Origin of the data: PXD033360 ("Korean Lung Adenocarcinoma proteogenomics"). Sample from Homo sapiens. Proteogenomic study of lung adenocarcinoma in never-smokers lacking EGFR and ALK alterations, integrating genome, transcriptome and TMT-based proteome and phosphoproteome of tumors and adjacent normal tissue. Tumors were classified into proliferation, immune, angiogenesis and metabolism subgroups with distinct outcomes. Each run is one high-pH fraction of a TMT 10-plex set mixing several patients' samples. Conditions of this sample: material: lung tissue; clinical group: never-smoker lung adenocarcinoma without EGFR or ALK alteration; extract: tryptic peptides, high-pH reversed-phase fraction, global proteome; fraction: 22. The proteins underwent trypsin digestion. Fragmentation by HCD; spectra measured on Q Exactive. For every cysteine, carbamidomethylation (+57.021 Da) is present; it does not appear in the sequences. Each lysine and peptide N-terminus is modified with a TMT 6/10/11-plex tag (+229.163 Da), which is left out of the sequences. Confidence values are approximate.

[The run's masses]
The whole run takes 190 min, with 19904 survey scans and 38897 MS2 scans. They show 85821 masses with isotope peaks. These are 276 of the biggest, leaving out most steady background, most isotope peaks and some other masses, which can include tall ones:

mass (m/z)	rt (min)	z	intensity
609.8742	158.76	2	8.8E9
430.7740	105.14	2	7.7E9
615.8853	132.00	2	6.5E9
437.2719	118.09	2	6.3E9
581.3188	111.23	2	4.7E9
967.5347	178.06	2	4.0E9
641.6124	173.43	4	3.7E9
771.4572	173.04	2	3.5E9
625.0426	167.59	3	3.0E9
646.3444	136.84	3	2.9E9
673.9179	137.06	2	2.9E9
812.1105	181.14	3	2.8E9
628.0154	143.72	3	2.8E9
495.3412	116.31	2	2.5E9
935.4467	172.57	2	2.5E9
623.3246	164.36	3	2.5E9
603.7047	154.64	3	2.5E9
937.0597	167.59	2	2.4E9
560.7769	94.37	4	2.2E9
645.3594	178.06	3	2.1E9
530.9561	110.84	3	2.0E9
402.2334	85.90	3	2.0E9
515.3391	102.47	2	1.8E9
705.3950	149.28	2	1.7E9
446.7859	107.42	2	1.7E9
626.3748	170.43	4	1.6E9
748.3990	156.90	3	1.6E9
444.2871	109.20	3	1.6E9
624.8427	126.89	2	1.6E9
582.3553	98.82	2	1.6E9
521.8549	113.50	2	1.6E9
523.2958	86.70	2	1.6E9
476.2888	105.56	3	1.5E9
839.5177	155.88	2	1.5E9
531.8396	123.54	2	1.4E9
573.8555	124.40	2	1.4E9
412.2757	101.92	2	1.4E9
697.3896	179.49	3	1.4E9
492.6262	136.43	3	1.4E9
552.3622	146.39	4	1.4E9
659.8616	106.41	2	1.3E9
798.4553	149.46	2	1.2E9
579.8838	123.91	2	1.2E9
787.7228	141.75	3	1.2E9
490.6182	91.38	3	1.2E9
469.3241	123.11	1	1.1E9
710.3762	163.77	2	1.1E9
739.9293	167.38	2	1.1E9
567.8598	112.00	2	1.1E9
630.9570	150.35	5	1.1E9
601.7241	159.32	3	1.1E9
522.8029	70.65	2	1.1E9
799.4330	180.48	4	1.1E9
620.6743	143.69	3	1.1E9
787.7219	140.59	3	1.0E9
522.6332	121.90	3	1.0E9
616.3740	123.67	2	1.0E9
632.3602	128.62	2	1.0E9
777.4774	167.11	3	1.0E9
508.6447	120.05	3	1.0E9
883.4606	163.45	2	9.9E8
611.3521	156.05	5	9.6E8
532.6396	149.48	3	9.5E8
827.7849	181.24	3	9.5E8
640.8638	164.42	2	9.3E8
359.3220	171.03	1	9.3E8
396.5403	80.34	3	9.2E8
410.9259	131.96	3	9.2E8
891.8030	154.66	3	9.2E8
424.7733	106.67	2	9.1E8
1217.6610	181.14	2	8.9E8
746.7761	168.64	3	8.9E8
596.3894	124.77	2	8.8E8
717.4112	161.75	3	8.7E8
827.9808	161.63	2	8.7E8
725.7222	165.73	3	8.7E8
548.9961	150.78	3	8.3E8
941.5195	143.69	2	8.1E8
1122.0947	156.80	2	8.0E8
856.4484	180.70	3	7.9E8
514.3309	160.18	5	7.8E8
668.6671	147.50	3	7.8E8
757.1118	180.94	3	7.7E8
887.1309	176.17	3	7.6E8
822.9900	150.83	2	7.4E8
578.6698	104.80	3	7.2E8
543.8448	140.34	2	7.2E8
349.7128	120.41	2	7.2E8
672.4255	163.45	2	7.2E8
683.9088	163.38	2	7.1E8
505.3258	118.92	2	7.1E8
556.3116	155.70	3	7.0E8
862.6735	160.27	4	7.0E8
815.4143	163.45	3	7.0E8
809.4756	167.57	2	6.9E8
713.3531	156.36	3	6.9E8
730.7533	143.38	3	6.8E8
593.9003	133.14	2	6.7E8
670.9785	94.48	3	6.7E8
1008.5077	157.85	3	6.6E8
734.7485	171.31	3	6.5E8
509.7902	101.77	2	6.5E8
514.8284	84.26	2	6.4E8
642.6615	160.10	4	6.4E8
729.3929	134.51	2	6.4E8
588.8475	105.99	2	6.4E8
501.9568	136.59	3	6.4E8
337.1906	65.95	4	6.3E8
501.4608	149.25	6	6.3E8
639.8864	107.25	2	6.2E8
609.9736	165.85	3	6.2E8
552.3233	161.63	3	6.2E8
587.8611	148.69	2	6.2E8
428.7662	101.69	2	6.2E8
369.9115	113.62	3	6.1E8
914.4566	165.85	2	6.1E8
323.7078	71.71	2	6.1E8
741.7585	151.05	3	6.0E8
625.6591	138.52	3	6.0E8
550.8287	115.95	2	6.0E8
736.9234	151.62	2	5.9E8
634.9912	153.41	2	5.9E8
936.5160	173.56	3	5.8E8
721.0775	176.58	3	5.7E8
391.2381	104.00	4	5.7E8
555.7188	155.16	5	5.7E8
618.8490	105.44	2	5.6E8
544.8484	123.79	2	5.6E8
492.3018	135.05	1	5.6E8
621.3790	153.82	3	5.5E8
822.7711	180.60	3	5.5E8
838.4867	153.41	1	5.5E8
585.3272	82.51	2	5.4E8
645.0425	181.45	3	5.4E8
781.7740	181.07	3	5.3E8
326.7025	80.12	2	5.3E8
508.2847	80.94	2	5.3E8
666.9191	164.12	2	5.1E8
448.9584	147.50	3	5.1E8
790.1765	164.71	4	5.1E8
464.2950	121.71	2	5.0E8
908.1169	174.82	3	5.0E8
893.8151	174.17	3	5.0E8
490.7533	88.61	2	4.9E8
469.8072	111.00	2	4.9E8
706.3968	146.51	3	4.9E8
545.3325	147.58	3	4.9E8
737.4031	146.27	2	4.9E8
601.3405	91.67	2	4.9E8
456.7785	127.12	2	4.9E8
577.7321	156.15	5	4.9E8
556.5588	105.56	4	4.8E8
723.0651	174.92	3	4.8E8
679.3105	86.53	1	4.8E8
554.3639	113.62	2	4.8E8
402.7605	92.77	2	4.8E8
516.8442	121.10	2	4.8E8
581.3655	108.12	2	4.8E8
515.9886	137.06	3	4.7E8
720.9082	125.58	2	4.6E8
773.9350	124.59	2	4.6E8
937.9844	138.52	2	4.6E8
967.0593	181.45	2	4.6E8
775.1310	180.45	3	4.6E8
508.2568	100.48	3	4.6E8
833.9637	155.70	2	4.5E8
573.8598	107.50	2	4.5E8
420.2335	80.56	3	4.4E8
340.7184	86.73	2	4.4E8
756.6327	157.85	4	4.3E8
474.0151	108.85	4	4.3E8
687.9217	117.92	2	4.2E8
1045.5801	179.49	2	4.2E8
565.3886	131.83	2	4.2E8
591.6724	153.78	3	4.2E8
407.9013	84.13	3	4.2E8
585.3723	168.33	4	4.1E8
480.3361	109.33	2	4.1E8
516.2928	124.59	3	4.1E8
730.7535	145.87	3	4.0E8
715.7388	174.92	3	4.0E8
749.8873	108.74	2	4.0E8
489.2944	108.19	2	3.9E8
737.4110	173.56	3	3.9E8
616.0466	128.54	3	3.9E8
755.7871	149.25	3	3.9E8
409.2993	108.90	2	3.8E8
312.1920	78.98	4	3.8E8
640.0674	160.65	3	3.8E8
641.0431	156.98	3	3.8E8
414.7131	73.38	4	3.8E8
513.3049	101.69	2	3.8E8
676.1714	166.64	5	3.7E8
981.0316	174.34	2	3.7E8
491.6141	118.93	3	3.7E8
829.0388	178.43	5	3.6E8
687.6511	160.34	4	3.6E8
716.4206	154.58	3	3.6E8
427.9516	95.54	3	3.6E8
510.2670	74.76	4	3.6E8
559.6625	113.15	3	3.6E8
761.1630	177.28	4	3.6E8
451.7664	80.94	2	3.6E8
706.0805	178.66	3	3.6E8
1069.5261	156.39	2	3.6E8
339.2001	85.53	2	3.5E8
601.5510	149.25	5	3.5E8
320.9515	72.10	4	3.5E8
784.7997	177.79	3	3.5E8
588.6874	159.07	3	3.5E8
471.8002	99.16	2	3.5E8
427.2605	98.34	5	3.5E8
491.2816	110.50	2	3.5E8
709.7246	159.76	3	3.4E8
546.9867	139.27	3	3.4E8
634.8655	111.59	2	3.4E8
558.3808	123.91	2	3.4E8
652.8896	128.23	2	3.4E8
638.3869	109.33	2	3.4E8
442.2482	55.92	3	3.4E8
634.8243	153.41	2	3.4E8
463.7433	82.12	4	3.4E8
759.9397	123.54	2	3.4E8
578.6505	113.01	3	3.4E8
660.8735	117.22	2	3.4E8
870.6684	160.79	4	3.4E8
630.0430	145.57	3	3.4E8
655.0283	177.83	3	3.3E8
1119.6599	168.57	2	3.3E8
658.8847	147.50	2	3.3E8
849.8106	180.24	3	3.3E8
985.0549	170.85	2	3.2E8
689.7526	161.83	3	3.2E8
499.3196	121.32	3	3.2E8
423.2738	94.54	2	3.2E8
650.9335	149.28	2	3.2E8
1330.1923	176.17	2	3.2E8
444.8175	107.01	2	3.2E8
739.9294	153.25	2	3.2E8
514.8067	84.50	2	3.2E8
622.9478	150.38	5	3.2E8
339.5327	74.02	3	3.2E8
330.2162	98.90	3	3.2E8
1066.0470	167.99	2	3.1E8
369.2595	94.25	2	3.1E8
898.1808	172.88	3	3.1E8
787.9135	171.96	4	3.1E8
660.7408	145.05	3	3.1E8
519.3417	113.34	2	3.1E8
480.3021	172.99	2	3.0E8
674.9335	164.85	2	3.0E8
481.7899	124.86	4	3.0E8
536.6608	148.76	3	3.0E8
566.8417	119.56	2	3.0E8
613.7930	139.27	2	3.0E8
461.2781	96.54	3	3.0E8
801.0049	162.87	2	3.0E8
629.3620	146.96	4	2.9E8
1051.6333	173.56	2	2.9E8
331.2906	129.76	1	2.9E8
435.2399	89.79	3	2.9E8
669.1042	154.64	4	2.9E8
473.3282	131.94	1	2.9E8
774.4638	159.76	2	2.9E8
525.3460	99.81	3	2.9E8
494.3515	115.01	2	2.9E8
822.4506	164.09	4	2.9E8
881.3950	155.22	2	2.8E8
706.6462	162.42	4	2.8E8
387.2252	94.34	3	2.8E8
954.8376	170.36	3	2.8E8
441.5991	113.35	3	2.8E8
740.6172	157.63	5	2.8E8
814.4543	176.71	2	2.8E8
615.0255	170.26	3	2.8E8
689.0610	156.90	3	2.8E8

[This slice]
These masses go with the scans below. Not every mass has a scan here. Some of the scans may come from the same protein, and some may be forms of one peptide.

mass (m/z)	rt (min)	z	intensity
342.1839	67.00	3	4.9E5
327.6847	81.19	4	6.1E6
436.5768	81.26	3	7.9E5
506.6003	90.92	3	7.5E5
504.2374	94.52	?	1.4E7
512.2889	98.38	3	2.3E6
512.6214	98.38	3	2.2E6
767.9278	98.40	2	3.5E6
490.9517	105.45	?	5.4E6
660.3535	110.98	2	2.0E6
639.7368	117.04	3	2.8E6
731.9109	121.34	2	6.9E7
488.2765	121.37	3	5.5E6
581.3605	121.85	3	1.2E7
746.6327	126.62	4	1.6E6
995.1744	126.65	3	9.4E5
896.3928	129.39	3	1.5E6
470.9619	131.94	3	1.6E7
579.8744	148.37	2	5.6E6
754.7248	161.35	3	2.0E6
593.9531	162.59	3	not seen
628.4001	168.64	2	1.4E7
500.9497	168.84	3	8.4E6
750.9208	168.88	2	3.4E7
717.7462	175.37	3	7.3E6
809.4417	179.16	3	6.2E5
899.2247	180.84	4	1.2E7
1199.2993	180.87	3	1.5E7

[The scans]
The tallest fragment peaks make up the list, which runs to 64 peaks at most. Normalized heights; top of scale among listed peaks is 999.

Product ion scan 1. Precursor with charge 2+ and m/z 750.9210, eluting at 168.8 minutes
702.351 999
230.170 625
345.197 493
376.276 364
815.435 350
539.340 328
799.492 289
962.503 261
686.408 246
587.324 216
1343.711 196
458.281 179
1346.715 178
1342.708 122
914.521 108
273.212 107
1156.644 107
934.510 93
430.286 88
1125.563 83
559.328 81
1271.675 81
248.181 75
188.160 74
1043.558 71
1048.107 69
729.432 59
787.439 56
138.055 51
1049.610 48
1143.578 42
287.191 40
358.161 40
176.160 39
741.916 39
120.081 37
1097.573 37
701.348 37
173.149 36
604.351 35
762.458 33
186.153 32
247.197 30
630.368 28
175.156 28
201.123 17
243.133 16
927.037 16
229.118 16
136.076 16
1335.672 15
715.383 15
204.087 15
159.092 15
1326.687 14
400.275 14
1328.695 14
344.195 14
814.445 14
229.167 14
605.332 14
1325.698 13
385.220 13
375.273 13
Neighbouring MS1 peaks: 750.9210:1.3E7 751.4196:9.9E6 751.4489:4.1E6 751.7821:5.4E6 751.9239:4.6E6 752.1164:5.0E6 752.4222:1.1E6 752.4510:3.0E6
Putative peptide: DLEDLFYK
Reliability: 99%
From: Serine/arginine-rich splicing factor 9 (SRSF9, Q13242)
Fragment assignments:
* 376.276 = y1 +K
* 539.340 = y2 +Y
* 686.408 = y3 +F
* 799.492 = y4 +L
* 914.521 = y5 +D
* 1043.558 = y6 +E
* 1156.644 = y7 +L
* 345.197 = b1 +D
* 458.281 = b2 +L
* 587.324 = b3 +E
* 702.351 = b4 +D
* 815.435 = b5 +L
* 962.503 = b6 +F
* 1125.563 = b7 +Y
* 430.286 = a2
* 559.328 = a3
* 787.439 = a5
* 934.510 = a6
* 1097.573 = a7
* 741.916 = prec-H2O++
* 201.123 = DL-CO internal
* 229.118 = DL internal
* 243.133 = LE internal
* 358.161 = LED internal
* 120.081 = Imm-F
* 136.076 = Imm-Y
* 230.170 = cleaved tag

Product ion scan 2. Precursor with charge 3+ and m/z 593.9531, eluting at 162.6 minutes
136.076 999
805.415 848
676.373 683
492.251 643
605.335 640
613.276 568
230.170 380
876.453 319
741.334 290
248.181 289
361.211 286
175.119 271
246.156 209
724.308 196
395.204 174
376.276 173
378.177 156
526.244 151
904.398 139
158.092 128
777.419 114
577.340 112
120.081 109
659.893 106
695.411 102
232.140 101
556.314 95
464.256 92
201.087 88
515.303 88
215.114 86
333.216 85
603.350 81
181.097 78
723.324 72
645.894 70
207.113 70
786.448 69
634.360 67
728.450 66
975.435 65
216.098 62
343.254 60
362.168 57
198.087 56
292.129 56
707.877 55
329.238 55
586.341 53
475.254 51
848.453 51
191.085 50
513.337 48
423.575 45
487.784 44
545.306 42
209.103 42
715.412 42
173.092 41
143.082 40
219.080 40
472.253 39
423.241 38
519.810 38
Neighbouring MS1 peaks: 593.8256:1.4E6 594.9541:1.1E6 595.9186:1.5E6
Putative peptide: MMIAEAYQSMYGR
Reliability: 99%
From: Annexin A10 (ANXA10, Q9UJ72)
Fragment assignments:
* 175.119 = y1 +R
* 232.140 = y2 +G
* 395.204 = y3 +Y
* 526.244 = y4 +M
* 613.276 = y5 +S
* 741.334 = y6 +Q
* 904.398 = y7 +Y
* 975.435 = y8 +A
* 361.211 = b1 +M
* 492.251 = b2 +M
* 605.335 = b3 +I
* 676.373 = b4 +A
* 805.415 = b5 +E
* 876.453 = b6 +A
* 158.092 = y1-NH3
* 215.114 = y2-NH3
* 378.177 = y3-NH3
* 723.324 = y6-H2O
* 724.308 = y6-NH3
* 362.168 = y6-H2O++
* 333.216 = a1
* 464.256 = a2
* 577.340 = a3
* 777.419 = a5
* 848.453 = a6
* 173.092 = AE-CO internal
* 191.085 = SM-CO internal
* 198.087 = QS-H2O internal
* 201.087 = AE internal
* 216.098 = QS internal
* 219.080 = SM internal
* 292.129 = YQ internal
* 136.076 = Imm-Y
* 230.170 = cleaved tag

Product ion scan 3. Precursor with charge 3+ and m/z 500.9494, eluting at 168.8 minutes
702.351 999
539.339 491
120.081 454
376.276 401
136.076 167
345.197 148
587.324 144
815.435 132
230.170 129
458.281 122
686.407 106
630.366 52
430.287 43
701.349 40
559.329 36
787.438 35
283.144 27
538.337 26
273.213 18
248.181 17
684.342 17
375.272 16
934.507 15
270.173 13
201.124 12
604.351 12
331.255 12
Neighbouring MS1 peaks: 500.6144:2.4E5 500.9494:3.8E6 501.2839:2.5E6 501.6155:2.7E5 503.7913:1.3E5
Same neutral mass as scan 1, in a different charge state and at about the same time. The peaks in common include that scan's b1, b2, b3, b4, b5, y1, y2 and y3.
Putative peptide: DLEDLFYK
Reliability: 99%
From: Serine/arginine-rich splicing factor 9 (SRSF9, Q13242)
Fragment assignments:
* 376.276 = y1 +K
* 539.339 = y2 +Y
* 270.173 = y2++
* 686.407 = y3 +F
* 345.197 = b1 +D
* 458.281 = b2 +L
* 587.324 = b3 +E
* 702.351 = b4 +D
* 815.435 = b5 +L
* 684.342 = b4-H2O
* 430.287 = a2
* 559.329 = a3
* 787.438 = a5
* 120.081 = Imm-F
* 136.076 = Imm-Y
* 230.170 = cleaved tag

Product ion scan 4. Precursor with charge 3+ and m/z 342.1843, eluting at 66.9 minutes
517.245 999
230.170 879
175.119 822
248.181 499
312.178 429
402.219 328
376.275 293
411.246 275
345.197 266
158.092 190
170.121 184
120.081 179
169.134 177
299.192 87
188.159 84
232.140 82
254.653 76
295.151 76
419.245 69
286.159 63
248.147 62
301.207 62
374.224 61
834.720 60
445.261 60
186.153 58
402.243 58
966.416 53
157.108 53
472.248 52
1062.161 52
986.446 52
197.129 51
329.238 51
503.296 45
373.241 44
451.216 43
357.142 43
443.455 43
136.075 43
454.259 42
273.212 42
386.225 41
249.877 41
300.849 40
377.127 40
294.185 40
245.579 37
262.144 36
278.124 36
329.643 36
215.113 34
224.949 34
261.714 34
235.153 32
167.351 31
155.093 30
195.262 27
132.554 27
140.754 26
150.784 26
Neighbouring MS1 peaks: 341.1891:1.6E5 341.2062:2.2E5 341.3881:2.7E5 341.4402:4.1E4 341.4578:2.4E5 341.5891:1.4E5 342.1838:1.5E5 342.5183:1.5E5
Putative peptide: DGDPVHR
Reliability: 99%
From: AP-1 complex subunit gamma-like 2 (AP1G2, O75843)
Fragment assignments:
* 175.119 = y1 +R
* 312.178 = y2 +H
* 411.246 = y3 +V
* 254.653 = y4++ +P
* 345.197 = b1 +D
* 402.219 = b2 +G
* 517.245 = b3 +D
* 157.108 = y1-H2O
* 158.092 = y1-NH3
* 295.151 = y2-NH3
* 374.224 = a2
* 169.134 = PV-CO internal
* 197.129 = PV internal
* 230.170 = cleaved tag

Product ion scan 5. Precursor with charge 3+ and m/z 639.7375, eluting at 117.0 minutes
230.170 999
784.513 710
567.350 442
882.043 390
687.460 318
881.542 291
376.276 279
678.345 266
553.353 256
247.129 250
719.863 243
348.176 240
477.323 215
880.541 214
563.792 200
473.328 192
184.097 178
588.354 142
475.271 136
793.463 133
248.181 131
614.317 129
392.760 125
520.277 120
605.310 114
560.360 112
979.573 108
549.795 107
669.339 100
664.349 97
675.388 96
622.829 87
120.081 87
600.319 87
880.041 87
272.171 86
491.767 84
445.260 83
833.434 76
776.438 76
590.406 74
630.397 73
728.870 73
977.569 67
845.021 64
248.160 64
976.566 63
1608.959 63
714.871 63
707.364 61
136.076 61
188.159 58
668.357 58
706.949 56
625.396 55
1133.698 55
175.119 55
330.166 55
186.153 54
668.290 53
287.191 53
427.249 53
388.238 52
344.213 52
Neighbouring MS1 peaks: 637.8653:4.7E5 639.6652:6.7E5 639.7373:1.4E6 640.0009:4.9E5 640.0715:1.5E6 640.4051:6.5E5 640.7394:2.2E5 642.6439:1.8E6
Putative peptide: GTSISTKPPLTK
Reliability: 99%
From: Replication factor C subunit 4 (RFC4, P35249)
Fragment assignments:
* 376.276 = y1 +K
* 477.323 = y2 +T
* 590.406 = y3 +L
* 687.460 = y4 +P
* 784.513 = y5 +P
* 392.760 = y5++
* 287.191 = b1 +G
* 388.238 = b2 +T
* 475.271 = b3 +S
* 588.354 = b4 +I
* 675.388 = b5 +S
* 776.438 = b6 +T
* 1133.698 = b7 +K
* 567.350 = b7++
* 560.360 = a4
* 230.170 = cleaved tag

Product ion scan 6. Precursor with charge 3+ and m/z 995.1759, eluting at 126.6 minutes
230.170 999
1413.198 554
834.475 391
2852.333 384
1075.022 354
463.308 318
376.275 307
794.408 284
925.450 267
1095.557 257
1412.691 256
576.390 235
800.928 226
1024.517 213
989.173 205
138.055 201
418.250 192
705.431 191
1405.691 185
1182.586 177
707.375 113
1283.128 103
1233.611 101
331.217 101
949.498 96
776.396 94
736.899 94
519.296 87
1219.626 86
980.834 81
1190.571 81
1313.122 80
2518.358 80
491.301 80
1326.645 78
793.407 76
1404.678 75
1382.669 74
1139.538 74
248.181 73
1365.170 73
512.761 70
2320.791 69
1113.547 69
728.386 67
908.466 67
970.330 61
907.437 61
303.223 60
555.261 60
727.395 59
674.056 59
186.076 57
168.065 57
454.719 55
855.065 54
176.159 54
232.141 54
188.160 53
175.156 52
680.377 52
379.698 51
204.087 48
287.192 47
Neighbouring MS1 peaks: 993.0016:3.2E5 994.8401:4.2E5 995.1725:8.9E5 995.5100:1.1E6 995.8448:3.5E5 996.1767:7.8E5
Putative peptide: TSTTSSMVASAEQPRGNVDEELSK selected as M+1
Reliability: 99%
From: Protein phosphatase inhibitor 2 (PPP1R2, P41236)
Fragment assignments:
* 376.275 = y1 +K
* 463.308 = y2 +S
* 576.390 = y3 +L
* 705.431 = y4 +E
* 834.475 = y5 +E
* 949.498 = y6 +D
* 1219.626 = y9 +GNV
* 736.899 = y11++ +PR
* 800.928 = y12++ +Q
* 1283.128 = y22++
* 1326.645 = y23++ +S
* 331.217 = b1 +T
* 418.250 = b2 +S
* 519.296 = b3 +T
* 707.375 = b5 +TS
* 794.408 = b6 +S
* 925.450 = b7 +M
* 1024.517 = b8 +V
* 1095.557 = b9 +A
* 1182.586 = b10 +S
* 1382.669 = b12 +AE
* 1075.022 = b19++
* 1139.538 = b20++ +E
* 728.386 = y11-NH3++
* 776.396 = b6-H2O
* 907.437 = b7-H2O
* 303.223 = a1
* 491.301 = a3
* 989.173 = prec-NH3+++
* 230.170 = cleaved tag

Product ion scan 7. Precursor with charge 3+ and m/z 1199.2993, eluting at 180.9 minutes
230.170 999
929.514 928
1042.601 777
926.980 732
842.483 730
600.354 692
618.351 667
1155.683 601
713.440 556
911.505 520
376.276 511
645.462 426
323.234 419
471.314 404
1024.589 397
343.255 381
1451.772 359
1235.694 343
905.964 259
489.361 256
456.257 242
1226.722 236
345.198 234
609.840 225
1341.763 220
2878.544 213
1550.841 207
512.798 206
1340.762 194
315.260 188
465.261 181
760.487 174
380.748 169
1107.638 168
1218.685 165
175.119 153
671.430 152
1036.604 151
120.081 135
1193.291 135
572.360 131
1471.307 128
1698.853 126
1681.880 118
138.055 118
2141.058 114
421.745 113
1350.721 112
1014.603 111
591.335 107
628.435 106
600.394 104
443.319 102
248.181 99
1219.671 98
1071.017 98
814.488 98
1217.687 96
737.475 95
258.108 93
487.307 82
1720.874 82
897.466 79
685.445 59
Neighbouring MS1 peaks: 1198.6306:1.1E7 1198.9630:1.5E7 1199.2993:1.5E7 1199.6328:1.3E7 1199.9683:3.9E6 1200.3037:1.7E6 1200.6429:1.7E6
Putative peptide: LQELESLIANLGTGDEMVTDQAFEDRLK selected as M+2
Reliability: 99%
From: Laminin subunit gamma-1 (LAMC1, P11047)
Fragment assignments:
* 376.276 = y1 +K
* 489.361 = y2 +L
* 645.462 = y3 +R
* 323.234 = y3++
* 760.487 = y4 +D
* 380.748 = y4++
* 1036.604 = y6 +FE
* 1107.638 = y7 +A
* 1235.694 = y8 +Q
* 618.351 = y8++
* 1350.721 = y9 +D
* 1451.772 = y10 +T
* 1550.841 = y11 +V
* 1681.880 = y12 +M
* 905.964 = y13++ +E
* 2141.058 = y17
* 1071.017 = y17++
* 343.255 = b1 +L
* 471.314 = b2 +Q
* 600.354 = b3 +E
* 713.440 = b4 +L
* 842.483 = b5 +E
* 929.514 = b6 +S
* 1042.601 = b7 +L
* 1155.683 = b8 +I
* 1226.722 = b9 +A
* 1340.762 = b10 +N
* 628.435 = y3-NH3
* 1217.687 = y8-H2O
* 609.840 = y8-NH3++
* 911.505 = b6-H2O
* 1024.589 = b7-H2O
* 315.260 = a1
* 443.319 = a2
* 572.360 = a3
* 685.445 = a4
* 814.488 = a5
* 1014.603 = a7
* 258.108 = QE internal
* 120.081 = Imm-F
* 230.170 = cleaved tag
* 1218.685 = y8-H2O 13C
* 1341.763 = b10 13C

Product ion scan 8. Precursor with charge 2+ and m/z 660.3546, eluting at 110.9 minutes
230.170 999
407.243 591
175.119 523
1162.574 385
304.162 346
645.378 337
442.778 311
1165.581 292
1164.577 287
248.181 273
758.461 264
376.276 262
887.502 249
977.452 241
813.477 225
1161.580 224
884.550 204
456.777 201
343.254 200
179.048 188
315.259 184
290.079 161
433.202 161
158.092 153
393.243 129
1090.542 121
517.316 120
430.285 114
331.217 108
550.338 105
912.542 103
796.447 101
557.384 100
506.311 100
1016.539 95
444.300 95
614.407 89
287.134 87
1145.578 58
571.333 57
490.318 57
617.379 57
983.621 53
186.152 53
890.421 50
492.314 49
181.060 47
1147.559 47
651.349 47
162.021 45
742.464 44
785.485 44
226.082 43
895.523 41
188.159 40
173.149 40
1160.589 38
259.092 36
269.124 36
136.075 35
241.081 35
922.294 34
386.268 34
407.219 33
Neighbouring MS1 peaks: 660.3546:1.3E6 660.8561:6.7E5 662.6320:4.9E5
Putative peptide: LSSQLEEER
Reliability: 99%
From: CTTNBP2 N-terminal-like protein (CTTNBP2NL, Q9P2B4)
Fragment assignments:
* 175.119 = y1 +R
* 304.162 = y2 +E
* 433.202 = y3 +E
* 890.421 = y7
* 977.452 = y8 +S
* 343.254 = b1 +L
* 430.285 = b2 +S
* 517.316 = b3 +S
* 645.378 = b4 +Q
* 758.461 = b5 +L
* 887.502 = b6 +E
* 1016.539 = b7 +E
* 1145.578 = b8 +E
* 158.092 = y1-NH3
* 287.134 = y2-NH3
* 315.259 = a1
* 617.379 = a4
* 651.349 = prec-H2O++
* 230.170 = cleaved tag

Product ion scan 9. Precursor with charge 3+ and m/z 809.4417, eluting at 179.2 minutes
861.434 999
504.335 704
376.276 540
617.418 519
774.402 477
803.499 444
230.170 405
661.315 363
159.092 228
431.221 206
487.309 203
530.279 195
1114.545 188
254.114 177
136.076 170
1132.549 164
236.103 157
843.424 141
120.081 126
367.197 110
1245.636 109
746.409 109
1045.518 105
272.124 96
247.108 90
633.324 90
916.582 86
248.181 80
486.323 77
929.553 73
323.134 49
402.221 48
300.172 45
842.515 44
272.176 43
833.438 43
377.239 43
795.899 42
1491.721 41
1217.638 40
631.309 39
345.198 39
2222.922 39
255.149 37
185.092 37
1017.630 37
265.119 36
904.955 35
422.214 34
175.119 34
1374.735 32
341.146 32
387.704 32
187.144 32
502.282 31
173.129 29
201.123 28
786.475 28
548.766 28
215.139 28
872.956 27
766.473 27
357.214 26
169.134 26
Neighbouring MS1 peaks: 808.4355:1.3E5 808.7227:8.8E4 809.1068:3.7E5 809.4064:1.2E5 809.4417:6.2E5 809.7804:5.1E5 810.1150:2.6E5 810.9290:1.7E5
Putative peptide: DGQMLSPSSLYTIWLQK selected as M+1
Reliability: 99%
From: NBAS subunit of NRZ tethering complex (NBAS, A2RRP1)
Fragment assignments:
* 376.276 = y1 +K
* 504.335 = y2 +Q
* 617.418 = y3 +L
* 803.499 = y4 +W
* 916.582 = y5 +I
* 1017.630 = y6 +T
* 345.198 = b1 +D
* 402.221 = b2 +G
* 530.279 = b3 +Q
* 661.315 = b4 +M
* 774.402 = b5 +L
* 861.434 = b6 +S
* 1045.518 = b8 +PS
* 1132.549 = b9 +S
* 1245.636 = b10 +L
* 486.323 = y2-H2O
* 487.309 = y2-NH3
* 786.475 = y4-NH3
* 843.424 = b6-H2O
* 1114.545 = b9-H2O
* 502.282 = a3
* 633.324 = a4
* 746.409 = a5
* 833.438 = a6
* 1217.638 = a10
* 173.129 = LS-CO internal
* 185.092 = SP internal
* 187.144 = TI-CO internal
* 201.123 = LS internal
* 215.139 = TI internal
* 247.108 = YT-H2O internal
* 254.114 = SPS-H2O internal
* 265.119 = YT internal
* 272.124 = SPS internal
* 272.176 = IW-CO internal
* 300.172 = IW internal
* 136.076 = Imm-Y
* 159.092 = Imm-W
* 230.170 = cleaved tag

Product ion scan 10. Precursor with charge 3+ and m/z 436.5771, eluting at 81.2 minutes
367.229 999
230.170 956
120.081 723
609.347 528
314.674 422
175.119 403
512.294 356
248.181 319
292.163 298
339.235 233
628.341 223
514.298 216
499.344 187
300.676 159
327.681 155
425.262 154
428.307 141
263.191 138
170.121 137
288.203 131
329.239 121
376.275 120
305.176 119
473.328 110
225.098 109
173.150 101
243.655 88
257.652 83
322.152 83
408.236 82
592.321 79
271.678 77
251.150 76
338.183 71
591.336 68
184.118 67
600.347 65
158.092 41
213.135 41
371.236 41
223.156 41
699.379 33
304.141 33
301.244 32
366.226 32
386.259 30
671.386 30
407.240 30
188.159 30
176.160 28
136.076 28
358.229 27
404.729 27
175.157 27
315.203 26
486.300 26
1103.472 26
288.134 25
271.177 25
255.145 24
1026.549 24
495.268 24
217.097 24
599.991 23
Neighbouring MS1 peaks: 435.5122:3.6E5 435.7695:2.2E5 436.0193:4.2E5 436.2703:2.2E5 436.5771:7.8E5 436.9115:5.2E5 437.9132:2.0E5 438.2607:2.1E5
Putative peptide: HFNAPSHIR
Reliability: 99%
From: Large ribosomal subunit protein uL24 (RPL26, P61254)
Fragment assignments:
* 175.119 = y1 +R
* 288.203 = y2 +I
* 425.262 = y3 +H
* 213.135 = y3++
* 512.294 = y4 +S
* 609.347 = y5 +P
* 305.176 = y5++
* 367.229 = b1 +H
* 184.118 = b1++
* 514.298 = b2 +F
* 257.652 = b2++
* 628.341 = b3 +N
* 314.674 = b3++
* 699.379 = b4 +A
* 158.092 = y1-NH3
* 271.177 = y2-NH3
* 408.236 = y3-NH3
* 495.268 = y4-NH3
* 591.336 = y5-H2O
* 592.321 = y5-NH3
* 339.235 = a1
* 486.300 = a2
* 600.347 = a3
* 671.386 = a4
* 223.156 = HI-CO internal
* 225.098 = SH internal
* 251.150 = HI internal
* 304.141 = PSH-H2O internal
* 322.152 = PSH internal
* 338.183 = SHI internal
* 120.081 = Imm-F
* 230.170 = cleaved tag

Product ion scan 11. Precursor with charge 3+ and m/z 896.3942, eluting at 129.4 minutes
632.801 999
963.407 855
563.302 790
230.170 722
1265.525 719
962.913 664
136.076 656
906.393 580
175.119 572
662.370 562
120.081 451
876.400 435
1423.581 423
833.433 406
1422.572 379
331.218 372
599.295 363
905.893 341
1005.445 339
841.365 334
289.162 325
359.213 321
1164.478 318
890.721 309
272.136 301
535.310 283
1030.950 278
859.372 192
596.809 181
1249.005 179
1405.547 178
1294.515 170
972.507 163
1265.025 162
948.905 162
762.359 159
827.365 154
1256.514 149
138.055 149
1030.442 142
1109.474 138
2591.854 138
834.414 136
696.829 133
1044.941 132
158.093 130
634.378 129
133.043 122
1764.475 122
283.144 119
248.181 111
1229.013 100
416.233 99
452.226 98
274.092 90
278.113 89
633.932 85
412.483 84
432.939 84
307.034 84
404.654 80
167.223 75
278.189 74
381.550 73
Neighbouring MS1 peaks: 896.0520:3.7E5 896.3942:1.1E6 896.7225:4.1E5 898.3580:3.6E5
Putative peptide: EGFVGNRCDQCEENYFYNR selected as M+1
Reliability: 99%
From: Laminin subunit gamma-1 (LAMC1, P11047)
Fragment assignments:
* 175.119 = y1 +R
* 289.162 = y2 +N
* 452.226 = y3 +Y
* 599.295 = y4 +F
* 762.359 = y5 +Y
* 876.400 = y6 +N
* 1005.445 = y7 +E
* 1294.515 = y9 +CE
* 1422.572 = y10 +Q
* 1164.478 = y18++
* 359.213 = b1 +E
* 416.233 = b2 +G
* 563.302 = b3 +F
* 662.370 = b4 +V
* 833.433 = b6 +GN
* 632.801 = b9++ +RCD
* 696.829 = b10++ +Q
* 841.365 = b12++ +CE
* 905.893 = b13++ +E
* 962.913 = b14++ +N
* 158.093 = y1-NH3
* 272.136 = y2-NH3
* 859.372 = y6-NH3
* 1405.547 = y10-NH3
* 972.507 = b7-NH3
* 331.218 = a1
* 535.310 = a3
* 634.378 = a4
* 278.113 = NY internal
* 120.081 = Imm-F
* 133.043 = Imm-C(cam)
* 136.076 = Imm-Y
* 230.170 = cleaved tag
* 906.393 = b13++ 13C
* 963.407 = b14++ 13C
* 1423.581 = y10 13C

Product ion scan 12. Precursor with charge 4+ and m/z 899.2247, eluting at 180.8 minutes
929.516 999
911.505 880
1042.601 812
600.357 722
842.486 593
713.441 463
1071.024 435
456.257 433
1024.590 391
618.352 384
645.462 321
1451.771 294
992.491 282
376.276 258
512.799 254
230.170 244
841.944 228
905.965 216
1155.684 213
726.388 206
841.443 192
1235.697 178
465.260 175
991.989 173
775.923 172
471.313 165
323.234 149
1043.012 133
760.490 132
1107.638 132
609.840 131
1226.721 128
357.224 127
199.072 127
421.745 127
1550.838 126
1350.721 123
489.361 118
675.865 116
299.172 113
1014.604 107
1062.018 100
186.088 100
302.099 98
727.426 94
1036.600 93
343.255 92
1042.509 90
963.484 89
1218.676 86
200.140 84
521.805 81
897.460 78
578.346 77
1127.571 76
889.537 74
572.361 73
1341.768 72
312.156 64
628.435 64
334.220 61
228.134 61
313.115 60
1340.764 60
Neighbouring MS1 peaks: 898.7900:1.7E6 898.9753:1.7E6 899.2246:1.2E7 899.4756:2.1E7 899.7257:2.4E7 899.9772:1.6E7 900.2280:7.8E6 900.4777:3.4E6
Putative peptide: LQELESLIANLGTGDEMVTDQAFEDRLK
Reliability: 99%
From: Laminin subunit gamma-1 (LAMC1, P11047)
Fragment assignments:
* 376.276 = y1 +K
* 489.361 = y2 +L
* 645.462 = y3 +R
* 323.234 = y3++
* 760.490 = y4 +D
* 889.537 = y5 +E
* 1036.600 = y6 +F
* 1107.638 = y7 +A
* 1235.697 = y8 +Q
* 618.352 = y8++
* 1350.721 = y9 +D
* 675.865 = y9++
* 1451.771 = y10 +T
* 726.388 = y10++
* 1550.838 = y11 +V
* 775.923 = y11++
* 841.443 = y12++ +M
* 905.965 = y13++ +E
* 963.484 = y14++ +D
* 991.989 = y15++ +G
* 1042.509 = y16++ +T
* 1071.024 = y17++ +G
* 1127.571 = y18++ +L
* 343.255 = b1 +L
* 471.313 = b2 +Q
* 600.357 = b3 +E
* 713.441 = b4 +L
* 842.486 = b5 +E
* 929.516 = b6 +S
* 1042.601 = b7 +L
* 1155.684 = b8 +I
* 1226.721 = b9 +A
* 1340.764 = b10 +N
* 628.435 = y3-NH3
* 1218.676 = y8-NH3
* 609.840 = y8-NH3++
* 897.460 = y13-NH3++
* 1062.018 = y17-H2O++
* 911.505 = b6-H2O
* 1024.590 = b7-H2O
* 572.361 = a3
* 1014.604 = a7
* 186.088 = AN internal
* 200.140 = NL-CO internal
* 228.134 = NL internal
* 299.172 = IAN internal
* 302.099 = GDE internal
* 230.170 = cleaved tag
* 841.944 = y12++ 13C
* 992.491 = y15++ 13C
* 1043.012 = y16++ 13C
* 1341.768 = b10 13C

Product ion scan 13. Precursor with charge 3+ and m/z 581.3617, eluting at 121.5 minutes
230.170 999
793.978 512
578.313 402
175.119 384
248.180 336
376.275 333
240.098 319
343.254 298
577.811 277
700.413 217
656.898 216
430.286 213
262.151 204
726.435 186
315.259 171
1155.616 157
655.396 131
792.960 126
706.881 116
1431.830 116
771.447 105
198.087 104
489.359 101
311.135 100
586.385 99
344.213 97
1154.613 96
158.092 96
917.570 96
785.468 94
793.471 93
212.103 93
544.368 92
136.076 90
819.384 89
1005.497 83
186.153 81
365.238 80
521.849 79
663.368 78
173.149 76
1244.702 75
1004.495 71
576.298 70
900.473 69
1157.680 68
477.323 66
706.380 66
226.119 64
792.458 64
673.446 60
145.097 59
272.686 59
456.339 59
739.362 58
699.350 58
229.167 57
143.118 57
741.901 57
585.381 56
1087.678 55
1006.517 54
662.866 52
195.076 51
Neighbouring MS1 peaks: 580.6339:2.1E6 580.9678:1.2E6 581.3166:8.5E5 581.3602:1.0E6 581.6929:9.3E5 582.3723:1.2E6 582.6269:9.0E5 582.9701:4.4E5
Putative peptide: LSPQAVNSIAKR
Reliability: 99%
From: Sorcin (SRI, P30626)
Fragment assignments:
* 175.119 = y1 +R
* 917.570 = y6
* 1087.678 = y8 +AV
* 656.898 = y10++ +PQ
* 700.413 = y11++ +S
* 343.254 = b1 +L
* 430.286 = b2 +S
* 655.396 = b4 +PQ
* 726.435 = b5 +A
* 158.092 = y1-NH3
* 586.385 = y3-NH3
* 315.259 = a1
* 230.170 = cleaved tag

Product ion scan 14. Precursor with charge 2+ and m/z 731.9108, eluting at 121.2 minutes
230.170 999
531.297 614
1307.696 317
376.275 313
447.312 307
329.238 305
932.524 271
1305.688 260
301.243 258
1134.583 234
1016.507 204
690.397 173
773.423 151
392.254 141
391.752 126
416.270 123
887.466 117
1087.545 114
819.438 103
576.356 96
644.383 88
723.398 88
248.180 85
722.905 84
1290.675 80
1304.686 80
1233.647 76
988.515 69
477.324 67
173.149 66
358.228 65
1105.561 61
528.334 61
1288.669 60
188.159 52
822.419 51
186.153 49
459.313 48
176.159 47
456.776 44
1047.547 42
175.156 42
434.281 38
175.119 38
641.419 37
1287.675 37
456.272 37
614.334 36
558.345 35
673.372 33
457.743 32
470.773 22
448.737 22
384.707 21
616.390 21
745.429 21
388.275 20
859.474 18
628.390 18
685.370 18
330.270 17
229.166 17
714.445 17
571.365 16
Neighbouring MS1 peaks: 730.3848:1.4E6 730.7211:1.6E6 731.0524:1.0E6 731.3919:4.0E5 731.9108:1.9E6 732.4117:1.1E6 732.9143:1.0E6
Putative peptide: VSDLENEAK
Reliability: 99%
From: Laminin subunit gamma-1 (LAMC1, P11047)
Fragment assignments:
* 376.275 = y1 +K
* 447.312 = y2 +A
* 576.356 = y3 +E
* 690.397 = y4 +N
* 819.438 = y5 +E
* 932.524 = y6 +L
* 1047.547 = y7 +D
* 1134.583 = y8 +S
* 329.238 = b1 +V
* 416.270 = b2 +S
* 531.297 = b3 +D
* 644.383 = b4 +L
* 773.423 = b5 +E
* 887.466 = b6 +N
* 1016.507 = b7 +E
* 1087.545 = b8 +A
* 558.345 = y3-H2O
* 673.372 = y4-NH3
* 301.243 = a1
* 388.275 = a2
* 616.390 = a4
* 745.429 = a5
* 859.474 = a6
* 988.515 = a7
* 722.905 = prec-H2O++
* 723.398 = prec-NH3++
* 230.170 = cleaved tag

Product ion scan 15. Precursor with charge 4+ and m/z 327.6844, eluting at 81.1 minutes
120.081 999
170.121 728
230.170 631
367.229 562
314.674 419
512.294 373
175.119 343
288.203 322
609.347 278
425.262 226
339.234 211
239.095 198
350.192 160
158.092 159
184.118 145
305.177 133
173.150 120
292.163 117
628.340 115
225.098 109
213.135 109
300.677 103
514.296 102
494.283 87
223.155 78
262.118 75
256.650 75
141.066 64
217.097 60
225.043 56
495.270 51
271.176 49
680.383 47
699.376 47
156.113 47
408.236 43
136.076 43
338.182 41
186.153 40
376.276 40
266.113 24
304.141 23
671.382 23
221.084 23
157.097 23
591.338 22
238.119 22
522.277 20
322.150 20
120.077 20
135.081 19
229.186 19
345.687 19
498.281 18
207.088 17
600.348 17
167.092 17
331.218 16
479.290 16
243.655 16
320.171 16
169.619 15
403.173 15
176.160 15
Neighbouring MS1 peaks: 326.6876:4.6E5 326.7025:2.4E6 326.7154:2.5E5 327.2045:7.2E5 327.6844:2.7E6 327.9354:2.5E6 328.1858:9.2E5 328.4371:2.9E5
Same neutral mass as scan 10, in a different charge state and at about the same time. Shared peaks include that scan's b4, y1, y2, y3, y3++, y4, y5 and y5++.
Putative peptide: HFNAPSHIR
Reliability: 99%
From: Large ribosomal subunit protein uL24 (RPL26, P61254)
Fragment assignments:
* 175.119 = y1 +R
* 288.203 = y2 +I
* 425.262 = y3 +H
* 213.135 = y3++
* 512.294 = y4 +S
* 256.650 = y4++
* 609.347 = y5 +P
* 305.177 = y5++
* 680.383 = y6 +A
* 367.229 = b1 +H
* 184.118 = b1++
* 514.296 = b2 +F
* 628.340 = b3 +N
* 314.674 = b3++
* 699.376 = b4 +A
* 350.192 = b4++
* 158.092 = y1-NH3
* 271.176 = y2-NH3
* 408.236 = y3-NH3
* 494.283 = y4-H2O
* 495.270 = y4-NH3
* 591.338 = y5-H2O
* 339.234 = a1
* 600.348 = a3
* 671.382 = a4
* 207.088 = SH-H2O internal
* 225.098 = SH internal
* 262.118 = FN internal
* 304.141 = PSH-H2O internal
* 320.171 = SHI-H2O internal
* 322.150 = PSH internal
* 338.182 = SHI internal
* 120.081 = Imm-F
* 230.170 = cleaved tag

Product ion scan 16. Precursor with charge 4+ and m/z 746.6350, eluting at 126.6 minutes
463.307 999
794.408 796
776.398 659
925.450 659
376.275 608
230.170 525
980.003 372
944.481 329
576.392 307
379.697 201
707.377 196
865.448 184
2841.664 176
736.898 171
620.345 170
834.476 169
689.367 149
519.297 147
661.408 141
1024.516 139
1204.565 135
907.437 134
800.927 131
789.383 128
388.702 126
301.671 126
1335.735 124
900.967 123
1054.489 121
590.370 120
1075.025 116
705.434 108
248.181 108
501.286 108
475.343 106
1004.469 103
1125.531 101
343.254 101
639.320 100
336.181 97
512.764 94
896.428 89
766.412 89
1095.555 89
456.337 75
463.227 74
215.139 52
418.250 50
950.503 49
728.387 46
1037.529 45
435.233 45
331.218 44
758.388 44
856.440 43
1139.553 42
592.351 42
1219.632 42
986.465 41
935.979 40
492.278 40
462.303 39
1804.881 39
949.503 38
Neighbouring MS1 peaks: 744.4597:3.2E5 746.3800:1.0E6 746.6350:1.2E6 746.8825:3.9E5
Putative peptide: TSTTSSMVASAEQPRGNVDEELSK selected as M+1
Reliability: 99%
From: Protein phosphatase inhibitor 2 (PPP1R2, P41236)
Fragment assignments:
* 376.275 = y1 +K
* 463.307 = y2 +S
* 576.392 = y3 +L
* 705.434 = y4 +E
* 834.476 = y5 +E
* 949.503 = y6 +D
* 1219.632 = y9 +GNV
* 736.898 = y11++ +PR
* 800.927 = y12++ +Q
* 865.448 = y13++ +E
* 900.967 = y14++ +A
* 944.481 = y15++ +S
* 980.003 = y16++ +A
* 331.218 = b1 +T
* 418.250 = b2 +S
* 519.297 = b3 +T
* 620.345 = b4 +T
* 707.377 = b5 +S
* 794.408 = b6 +S
* 925.450 = b7 +M
* 1024.516 = b8 +V
* 1095.555 = b9 +A
* 1075.025 = b19++
* 1139.553 = b20++ +E
* 728.387 = y11-NH3++
* 856.440 = y13-H2O++
* 501.286 = b3-H2O
* 689.367 = b5-H2O
* 776.398 = b6-H2O
* 907.437 = b7-H2O
* 592.351 = a4
* 766.412 = a6
* 639.320 = PRGNVD internal
* 230.170 = cleaved tag
* 950.503 = y6 13C

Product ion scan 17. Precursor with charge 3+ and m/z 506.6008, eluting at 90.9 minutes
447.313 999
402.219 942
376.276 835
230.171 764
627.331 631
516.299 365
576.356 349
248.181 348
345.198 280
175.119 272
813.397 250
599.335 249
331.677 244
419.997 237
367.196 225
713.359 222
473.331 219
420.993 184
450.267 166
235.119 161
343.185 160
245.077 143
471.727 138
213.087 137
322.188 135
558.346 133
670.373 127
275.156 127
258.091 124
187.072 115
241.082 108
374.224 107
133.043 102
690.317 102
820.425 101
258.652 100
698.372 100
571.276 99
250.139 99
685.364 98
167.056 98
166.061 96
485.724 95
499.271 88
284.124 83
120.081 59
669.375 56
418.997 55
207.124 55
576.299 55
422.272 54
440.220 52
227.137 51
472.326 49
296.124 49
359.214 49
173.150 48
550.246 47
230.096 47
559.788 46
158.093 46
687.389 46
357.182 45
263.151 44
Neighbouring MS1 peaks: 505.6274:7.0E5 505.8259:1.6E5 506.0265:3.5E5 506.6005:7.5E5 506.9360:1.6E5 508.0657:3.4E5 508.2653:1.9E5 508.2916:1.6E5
Putative peptide: DGPQADEEAK
Reliability: 99%
From: AP-1 complex subunit gamma-like 2 (AP1G2, O75843)
Fragment assignments:
* 376.276 = y1 +K
* 447.313 = y2 +A
* 576.356 = y3 +E
* 820.425 = y5 +DE
* 345.198 = b1 +D
* 402.219 = b2 +G
* 499.271 = b3 +P
* 627.331 = b4 +Q
* 698.372 = b5 +A
* 813.397 = b6 +D
* 558.346 = y3-H2O
* 687.389 = y4-H2O
* 374.224 = a2
* 599.335 = a4
* 670.373 = a5
* 187.072 = AD internal
* 245.077 = DE internal
* 230.171 = cleaved tag

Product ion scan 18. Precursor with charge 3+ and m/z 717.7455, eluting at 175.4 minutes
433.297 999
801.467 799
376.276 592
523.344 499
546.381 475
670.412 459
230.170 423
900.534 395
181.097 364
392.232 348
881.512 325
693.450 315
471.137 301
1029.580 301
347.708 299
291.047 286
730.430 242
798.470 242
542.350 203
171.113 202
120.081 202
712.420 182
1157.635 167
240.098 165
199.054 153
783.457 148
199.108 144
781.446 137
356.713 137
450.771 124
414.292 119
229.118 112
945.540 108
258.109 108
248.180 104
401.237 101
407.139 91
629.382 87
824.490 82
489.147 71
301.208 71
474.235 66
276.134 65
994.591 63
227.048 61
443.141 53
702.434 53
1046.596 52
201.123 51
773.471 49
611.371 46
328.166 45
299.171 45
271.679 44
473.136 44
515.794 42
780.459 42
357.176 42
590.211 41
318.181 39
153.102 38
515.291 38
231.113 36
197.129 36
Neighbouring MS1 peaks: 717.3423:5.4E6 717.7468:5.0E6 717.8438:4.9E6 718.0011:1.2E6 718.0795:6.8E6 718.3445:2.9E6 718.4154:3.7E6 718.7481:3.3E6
Putative peptide: ALQSTAVEQIGMFLGK
Reliability: 99%
From: Atypical kinase COQ8A, mitochondrial (COQ8A, Q8NI60)
Fragment assignments:
* 376.276 = y1 +K
* 433.297 = y2 +G
* 546.381 = y3 +L
* 693.450 = y4 +F
* 824.490 = y5 +M
* 881.512 = y6 +G
* 994.591 = y7 +I
* 301.208 = b1 +A
* 414.292 = b2 +L
* 542.350 = b3 +Q
* 629.382 = b4 +S
* 730.430 = b5 +T
* 801.467 = b6 +A
* 900.534 = b7 +V
* 1029.580 = b8 +E
* 1157.635 = b9 +Q
* 611.371 = b4-H2O
* 712.420 = b5-H2O
* 783.457 = b6-H2O
* 702.434 = a5
* 773.471 = a6
* 171.113 = AV internal
* 201.123 = VE-CO internal
* 229.118 = VE internal
* 240.098 = EQ-H2O internal
* 258.109 = EQ internal
* 299.171 = QIG internal
* 318.181 = FLG internal
* 357.176 = VEQ internal
* 120.081 = Imm-F
* 230.170 = cleaved tag

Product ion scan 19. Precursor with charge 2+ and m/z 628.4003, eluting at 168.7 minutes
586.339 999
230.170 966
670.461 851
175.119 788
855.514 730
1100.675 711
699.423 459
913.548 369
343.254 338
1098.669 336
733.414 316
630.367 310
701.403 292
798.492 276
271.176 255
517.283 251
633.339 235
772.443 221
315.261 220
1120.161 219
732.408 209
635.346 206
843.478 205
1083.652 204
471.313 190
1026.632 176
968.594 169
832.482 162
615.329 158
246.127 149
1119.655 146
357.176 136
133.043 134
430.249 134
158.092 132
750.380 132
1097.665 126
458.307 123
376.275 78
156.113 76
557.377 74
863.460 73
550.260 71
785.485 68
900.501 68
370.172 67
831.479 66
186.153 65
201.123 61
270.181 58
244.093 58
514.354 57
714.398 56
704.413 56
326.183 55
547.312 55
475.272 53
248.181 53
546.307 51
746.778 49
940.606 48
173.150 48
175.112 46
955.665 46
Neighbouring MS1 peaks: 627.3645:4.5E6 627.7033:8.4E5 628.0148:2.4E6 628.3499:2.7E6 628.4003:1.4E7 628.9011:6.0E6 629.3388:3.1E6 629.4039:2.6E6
Putative peptide: IQDIVGILR
Reliability: 99%
From: 28S rRNA (cytosine(4447)-C(5))-methyltransferase (NOP2, P46087)
Fragment assignments:
* 175.119 = y1 +R
* 458.307 = y4 +GIL
* 557.377 = y5 +V
* 670.461 = y6 +I
* 785.485 = y7 +D
* 913.548 = y8 +Q
* 343.254 = b1 +I
* 471.313 = b2 +Q
* 586.339 = b3 +D
* 699.423 = b4 +I
* 798.492 = b5 +V
* 855.514 = b6 +G
* 968.594 = b7 +I
* 158.092 = y1-NH3
* 271.176 = y2-NH3
* 315.261 = a1
* 940.606 = a7
* 244.093 = QD internal
* 270.181 = IVG internal
* 357.176 = QDI internal
* 230.170 = cleaved tag

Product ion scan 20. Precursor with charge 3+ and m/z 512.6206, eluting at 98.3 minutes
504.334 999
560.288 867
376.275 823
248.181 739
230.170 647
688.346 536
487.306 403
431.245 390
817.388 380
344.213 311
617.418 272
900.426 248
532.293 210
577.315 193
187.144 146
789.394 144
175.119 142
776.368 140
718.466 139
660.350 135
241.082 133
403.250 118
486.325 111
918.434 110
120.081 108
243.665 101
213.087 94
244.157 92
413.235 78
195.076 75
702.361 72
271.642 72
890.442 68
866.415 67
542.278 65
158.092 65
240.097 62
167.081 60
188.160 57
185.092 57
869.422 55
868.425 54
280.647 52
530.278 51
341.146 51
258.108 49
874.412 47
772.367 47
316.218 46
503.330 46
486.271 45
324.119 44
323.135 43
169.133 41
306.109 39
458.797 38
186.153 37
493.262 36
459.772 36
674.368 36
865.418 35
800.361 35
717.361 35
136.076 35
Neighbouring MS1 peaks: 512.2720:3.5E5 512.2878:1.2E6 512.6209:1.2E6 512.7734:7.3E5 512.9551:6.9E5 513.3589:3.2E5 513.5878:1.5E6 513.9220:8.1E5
Putative peptide: NSEQETLQK selected as M+1
Reliability: 99%
From: NBAS subunit of NRZ tethering complex (NBAS, A2RRP1)
Fragment assignments:
* 376.275 = y1 +K
* 504.334 = y2 +Q
* 617.418 = y3 +L
* 718.466 = y4 +T
* 344.213 = b1 +N
* 431.245 = b2 +S
* 560.288 = b3 +E
* 688.346 = b4 +Q
* 817.388 = b5 +E
* 918.434 = b6 +T
* 486.325 = y2-H2O
* 487.306 = y2-NH3
* 244.157 = y2-NH3++
* 413.235 = b2-H2O
* 542.278 = b3-H2O
* 800.361 = b5-NH3
* 900.426 = b6-H2O
* 316.218 = a1
* 403.250 = a2
* 532.293 = a3
* 660.350 = a4
* 789.394 = a5
* 890.442 = a6
* 240.097 = EQ-H2O internal
* 258.108 = EQ internal
* 230.170 = cleaved tag

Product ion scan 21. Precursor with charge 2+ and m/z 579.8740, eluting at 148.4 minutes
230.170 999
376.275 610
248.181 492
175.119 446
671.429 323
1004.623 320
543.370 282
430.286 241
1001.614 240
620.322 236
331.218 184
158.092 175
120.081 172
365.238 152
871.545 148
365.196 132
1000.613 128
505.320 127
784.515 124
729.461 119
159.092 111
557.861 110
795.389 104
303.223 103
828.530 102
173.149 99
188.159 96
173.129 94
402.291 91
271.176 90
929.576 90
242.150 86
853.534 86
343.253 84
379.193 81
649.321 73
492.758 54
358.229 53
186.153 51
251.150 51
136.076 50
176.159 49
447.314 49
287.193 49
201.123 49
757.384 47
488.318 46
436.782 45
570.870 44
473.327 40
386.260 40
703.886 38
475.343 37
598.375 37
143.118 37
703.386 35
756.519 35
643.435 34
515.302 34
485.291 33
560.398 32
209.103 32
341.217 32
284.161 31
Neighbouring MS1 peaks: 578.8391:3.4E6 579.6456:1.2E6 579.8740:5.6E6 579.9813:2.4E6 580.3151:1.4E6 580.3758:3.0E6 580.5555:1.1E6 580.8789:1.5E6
Putative peptide: TVLQLSLR
Reliability: 99%
From: Serine/threonine-protein kinase VRK1 (VRK1, Q99986)
Fragment assignments:
* 175.119 = y1 +R
* 488.318 = y4 +LSL
* 729.461 = y6 +LQ
* 365.238 = y6++
* 828.530 = y7 +V
* 331.218 = b1 +T
* 430.286 = b2 +V
* 543.370 = b3 +L
* 671.429 = b4 +Q
* 784.515 = b5 +L
* 871.545 = b6 +S
* 158.092 = y1-NH3
* 271.176 = y2-NH3
* 853.534 = b6-H2O
* 303.223 = a1
* 402.291 = a2
* 643.435 = a4
* 756.519 = a5
* 570.870 = prec-H2O++
* 341.217 = VLQ internal
* 230.170 = cleaved tag

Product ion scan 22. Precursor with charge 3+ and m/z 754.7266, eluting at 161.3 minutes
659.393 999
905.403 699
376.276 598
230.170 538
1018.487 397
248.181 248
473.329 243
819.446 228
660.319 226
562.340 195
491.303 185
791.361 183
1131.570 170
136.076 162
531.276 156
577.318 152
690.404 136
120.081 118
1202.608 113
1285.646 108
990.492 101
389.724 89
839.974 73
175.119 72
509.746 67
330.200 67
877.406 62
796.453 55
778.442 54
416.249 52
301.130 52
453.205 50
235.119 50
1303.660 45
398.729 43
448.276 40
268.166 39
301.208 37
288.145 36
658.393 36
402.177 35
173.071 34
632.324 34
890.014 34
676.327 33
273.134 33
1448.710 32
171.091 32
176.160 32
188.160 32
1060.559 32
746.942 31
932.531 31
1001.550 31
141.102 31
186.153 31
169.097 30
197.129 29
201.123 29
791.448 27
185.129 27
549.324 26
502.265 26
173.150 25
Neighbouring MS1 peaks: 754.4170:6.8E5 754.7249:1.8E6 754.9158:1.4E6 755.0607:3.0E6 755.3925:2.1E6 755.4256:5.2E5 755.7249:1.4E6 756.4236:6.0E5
Putative peptide: WDEMNILATYHPADK
Reliability: 99%
From: Protein phosphatase inhibitor 2 (PPP1R2, P41236)
Fragment assignments:
* 376.276 = y1 +K
* 491.303 = y2 +D
* 562.340 = y3 +A
* 659.393 = y4 +P
* 330.200 = y4++
* 796.453 = y5 +H
* 398.729 = y5++
* 1060.559 = y7 +TY
* 416.249 = b1 +W
* 531.276 = b2 +D
* 660.319 = b3 +E
* 791.361 = b4 +M
* 905.403 = b5 +N
* 1018.487 = b6 +I
* 1131.570 = b7 +L
* 1202.608 = b8 +A
* 1303.660 = b9 +T
* 778.442 = y5-H2O
* 389.724 = y5-H2O++
* 1285.646 = b9-H2O
* 1448.710 = b10-H2O
* 632.324 = a3
* 877.406 = a5
* 990.492 = a6
* 141.102 = PA-CO internal
* 169.097 = PA internal
* 185.129 = LA internal
* 235.119 = HP internal
* 273.134 = YH-CO internal
* 301.130 = YH internal
* 402.177 = TYH internal
* 136.076 = Imm-Y
* 230.170 = cleaved tag

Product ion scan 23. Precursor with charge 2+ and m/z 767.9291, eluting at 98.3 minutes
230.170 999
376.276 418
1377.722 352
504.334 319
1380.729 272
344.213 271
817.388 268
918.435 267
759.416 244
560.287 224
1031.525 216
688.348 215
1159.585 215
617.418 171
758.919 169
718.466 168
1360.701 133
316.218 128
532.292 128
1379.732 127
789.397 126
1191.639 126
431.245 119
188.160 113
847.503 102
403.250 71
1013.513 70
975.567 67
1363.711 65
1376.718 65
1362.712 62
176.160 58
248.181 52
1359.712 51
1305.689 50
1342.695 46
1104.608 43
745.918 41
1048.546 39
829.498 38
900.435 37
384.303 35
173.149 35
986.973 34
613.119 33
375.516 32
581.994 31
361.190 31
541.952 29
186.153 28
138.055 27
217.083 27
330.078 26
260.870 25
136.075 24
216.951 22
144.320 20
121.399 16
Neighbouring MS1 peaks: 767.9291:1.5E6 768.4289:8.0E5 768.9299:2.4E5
Putative peptide: NSEQETLQK
Reliability: 99%
From: NBAS subunit of NRZ tethering complex (NBAS, A2RRP1)
Fragment assignments:
* 376.276 = y1 +K
* 504.334 = y2 +Q
* 617.418 = y3 +L
* 718.466 = y4 +T
* 847.503 = y5 +E
* 975.567 = y6 +Q
* 1104.608 = y7 +E
* 1191.639 = y8 +S
* 344.213 = b1 +N
* 431.245 = b2 +S
* 560.287 = b3 +E
* 688.348 = b4 +Q
* 817.388 = b5 +E
* 918.435 = b6 +T
* 1031.525 = b7 +L
* 1159.585 = b8 +Q
* 829.498 = y5-H2O
* 1013.513 = b7-H2O
* 316.218 = a1
* 403.250 = a2
* 532.292 = a3
* 789.397 = a5
* 758.919 = prec-H2O++
* 759.416 = prec-NH3++
* 217.083 = SE internal
* 230.170 = cleaved tag

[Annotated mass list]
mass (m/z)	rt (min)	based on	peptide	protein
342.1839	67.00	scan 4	DGDPVHR	AP1G2
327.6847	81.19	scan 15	HFNAPSHIR	RPL26
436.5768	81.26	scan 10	HFNAPSHIR	RPL26
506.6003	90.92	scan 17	DGPQADEEAK	AP1G2
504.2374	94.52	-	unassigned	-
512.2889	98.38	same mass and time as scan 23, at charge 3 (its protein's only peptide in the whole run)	NSEQETLQK	NBAS (rests on one peptide)
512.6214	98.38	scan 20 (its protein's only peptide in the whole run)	NSEQETLQK selected as M+1	NBAS (rests on one peptide)
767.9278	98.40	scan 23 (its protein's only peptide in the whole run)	NSEQETLQK	NBAS (rests on one peptide)
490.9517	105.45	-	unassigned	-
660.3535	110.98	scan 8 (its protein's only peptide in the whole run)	LSSQLEEER	CTTNBP2NL (rests on one peptide)
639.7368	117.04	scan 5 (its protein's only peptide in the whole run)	GTSISTKPPLTK	RFC4 (rests on one peptide)
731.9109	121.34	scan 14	VSDLENEAK	LAMC1
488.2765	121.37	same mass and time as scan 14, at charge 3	VSDLENEAK	LAMC1
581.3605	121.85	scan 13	LSPQAVNSIAKR	SRI
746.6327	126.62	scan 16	TSTTSSMVASAEQPRGNVDEELSK selected as M+1	PPP1R2
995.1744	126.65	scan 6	TSTTSSMVASAEQPRGNVDEELSK selected as M+1	PPP1R2
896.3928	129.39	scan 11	EGFVGNRCDQCEENYFYNR selected as M+1	LAMC1
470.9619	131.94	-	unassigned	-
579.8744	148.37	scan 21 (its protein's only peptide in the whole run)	TVLQLSLR	VRK1 (rests on one peptide)
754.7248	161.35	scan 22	WDEMNILATYHPADK	PPP1R2
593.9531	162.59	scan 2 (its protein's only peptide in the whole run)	MMIAEAYQSMYGR	ANXA10 (rests on one peptide)
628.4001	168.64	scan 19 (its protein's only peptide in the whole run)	IQDIVGILR	NOP2 (rests on one peptide)
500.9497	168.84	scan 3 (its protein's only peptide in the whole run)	DLEDLFYK	SRSF9 (rests on one peptide)
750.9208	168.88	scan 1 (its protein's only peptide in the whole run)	DLEDLFYK	SRSF9 (rests on one peptide)
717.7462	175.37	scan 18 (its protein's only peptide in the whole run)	ALQSTAVEQIGMFLGK	COQ8A (rests on one peptide)
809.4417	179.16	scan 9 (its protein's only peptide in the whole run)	DGQMLSPSSLYTIWLQK selected as M+1	NBAS (rests on one peptide)
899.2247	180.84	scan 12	LQELESLIANLGTGDEMVTDQAFEDRLK	LAMC1
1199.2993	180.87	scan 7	LQELESLIANLGTGDEMVTDQAFEDRLK selected as M+2	LAMC1

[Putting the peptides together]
- Scans 4 and 17: 2 peptides of AP-1 complex subunit gamma-like 2 (AP1G2, O75843). These scans cover residues 41-47 and 591-600 of its 785 residues.
- Scans 6, 16 and 22: 2 peptides of Protein phosphatase inhibitor 2 (PPP1R2, P41236). These scans cover residues 19-42 and 47-61 of its 205 residues.
- Scans 7, 11, 12 and 14: 3 peptides of Laminin subunit gamma-1 (LAMC1, P11047). These scans cover residues 1005-1023, 1049-1076 and 1558-1566 of its 1609 residues.
- Scans 9, 20 and 23: 2 peptides of NBAS subunit of NRZ tethering complex (NBAS, A2RRP1). These scans cover residues 1837-1853 and 1978-1986 of its 2371 residues.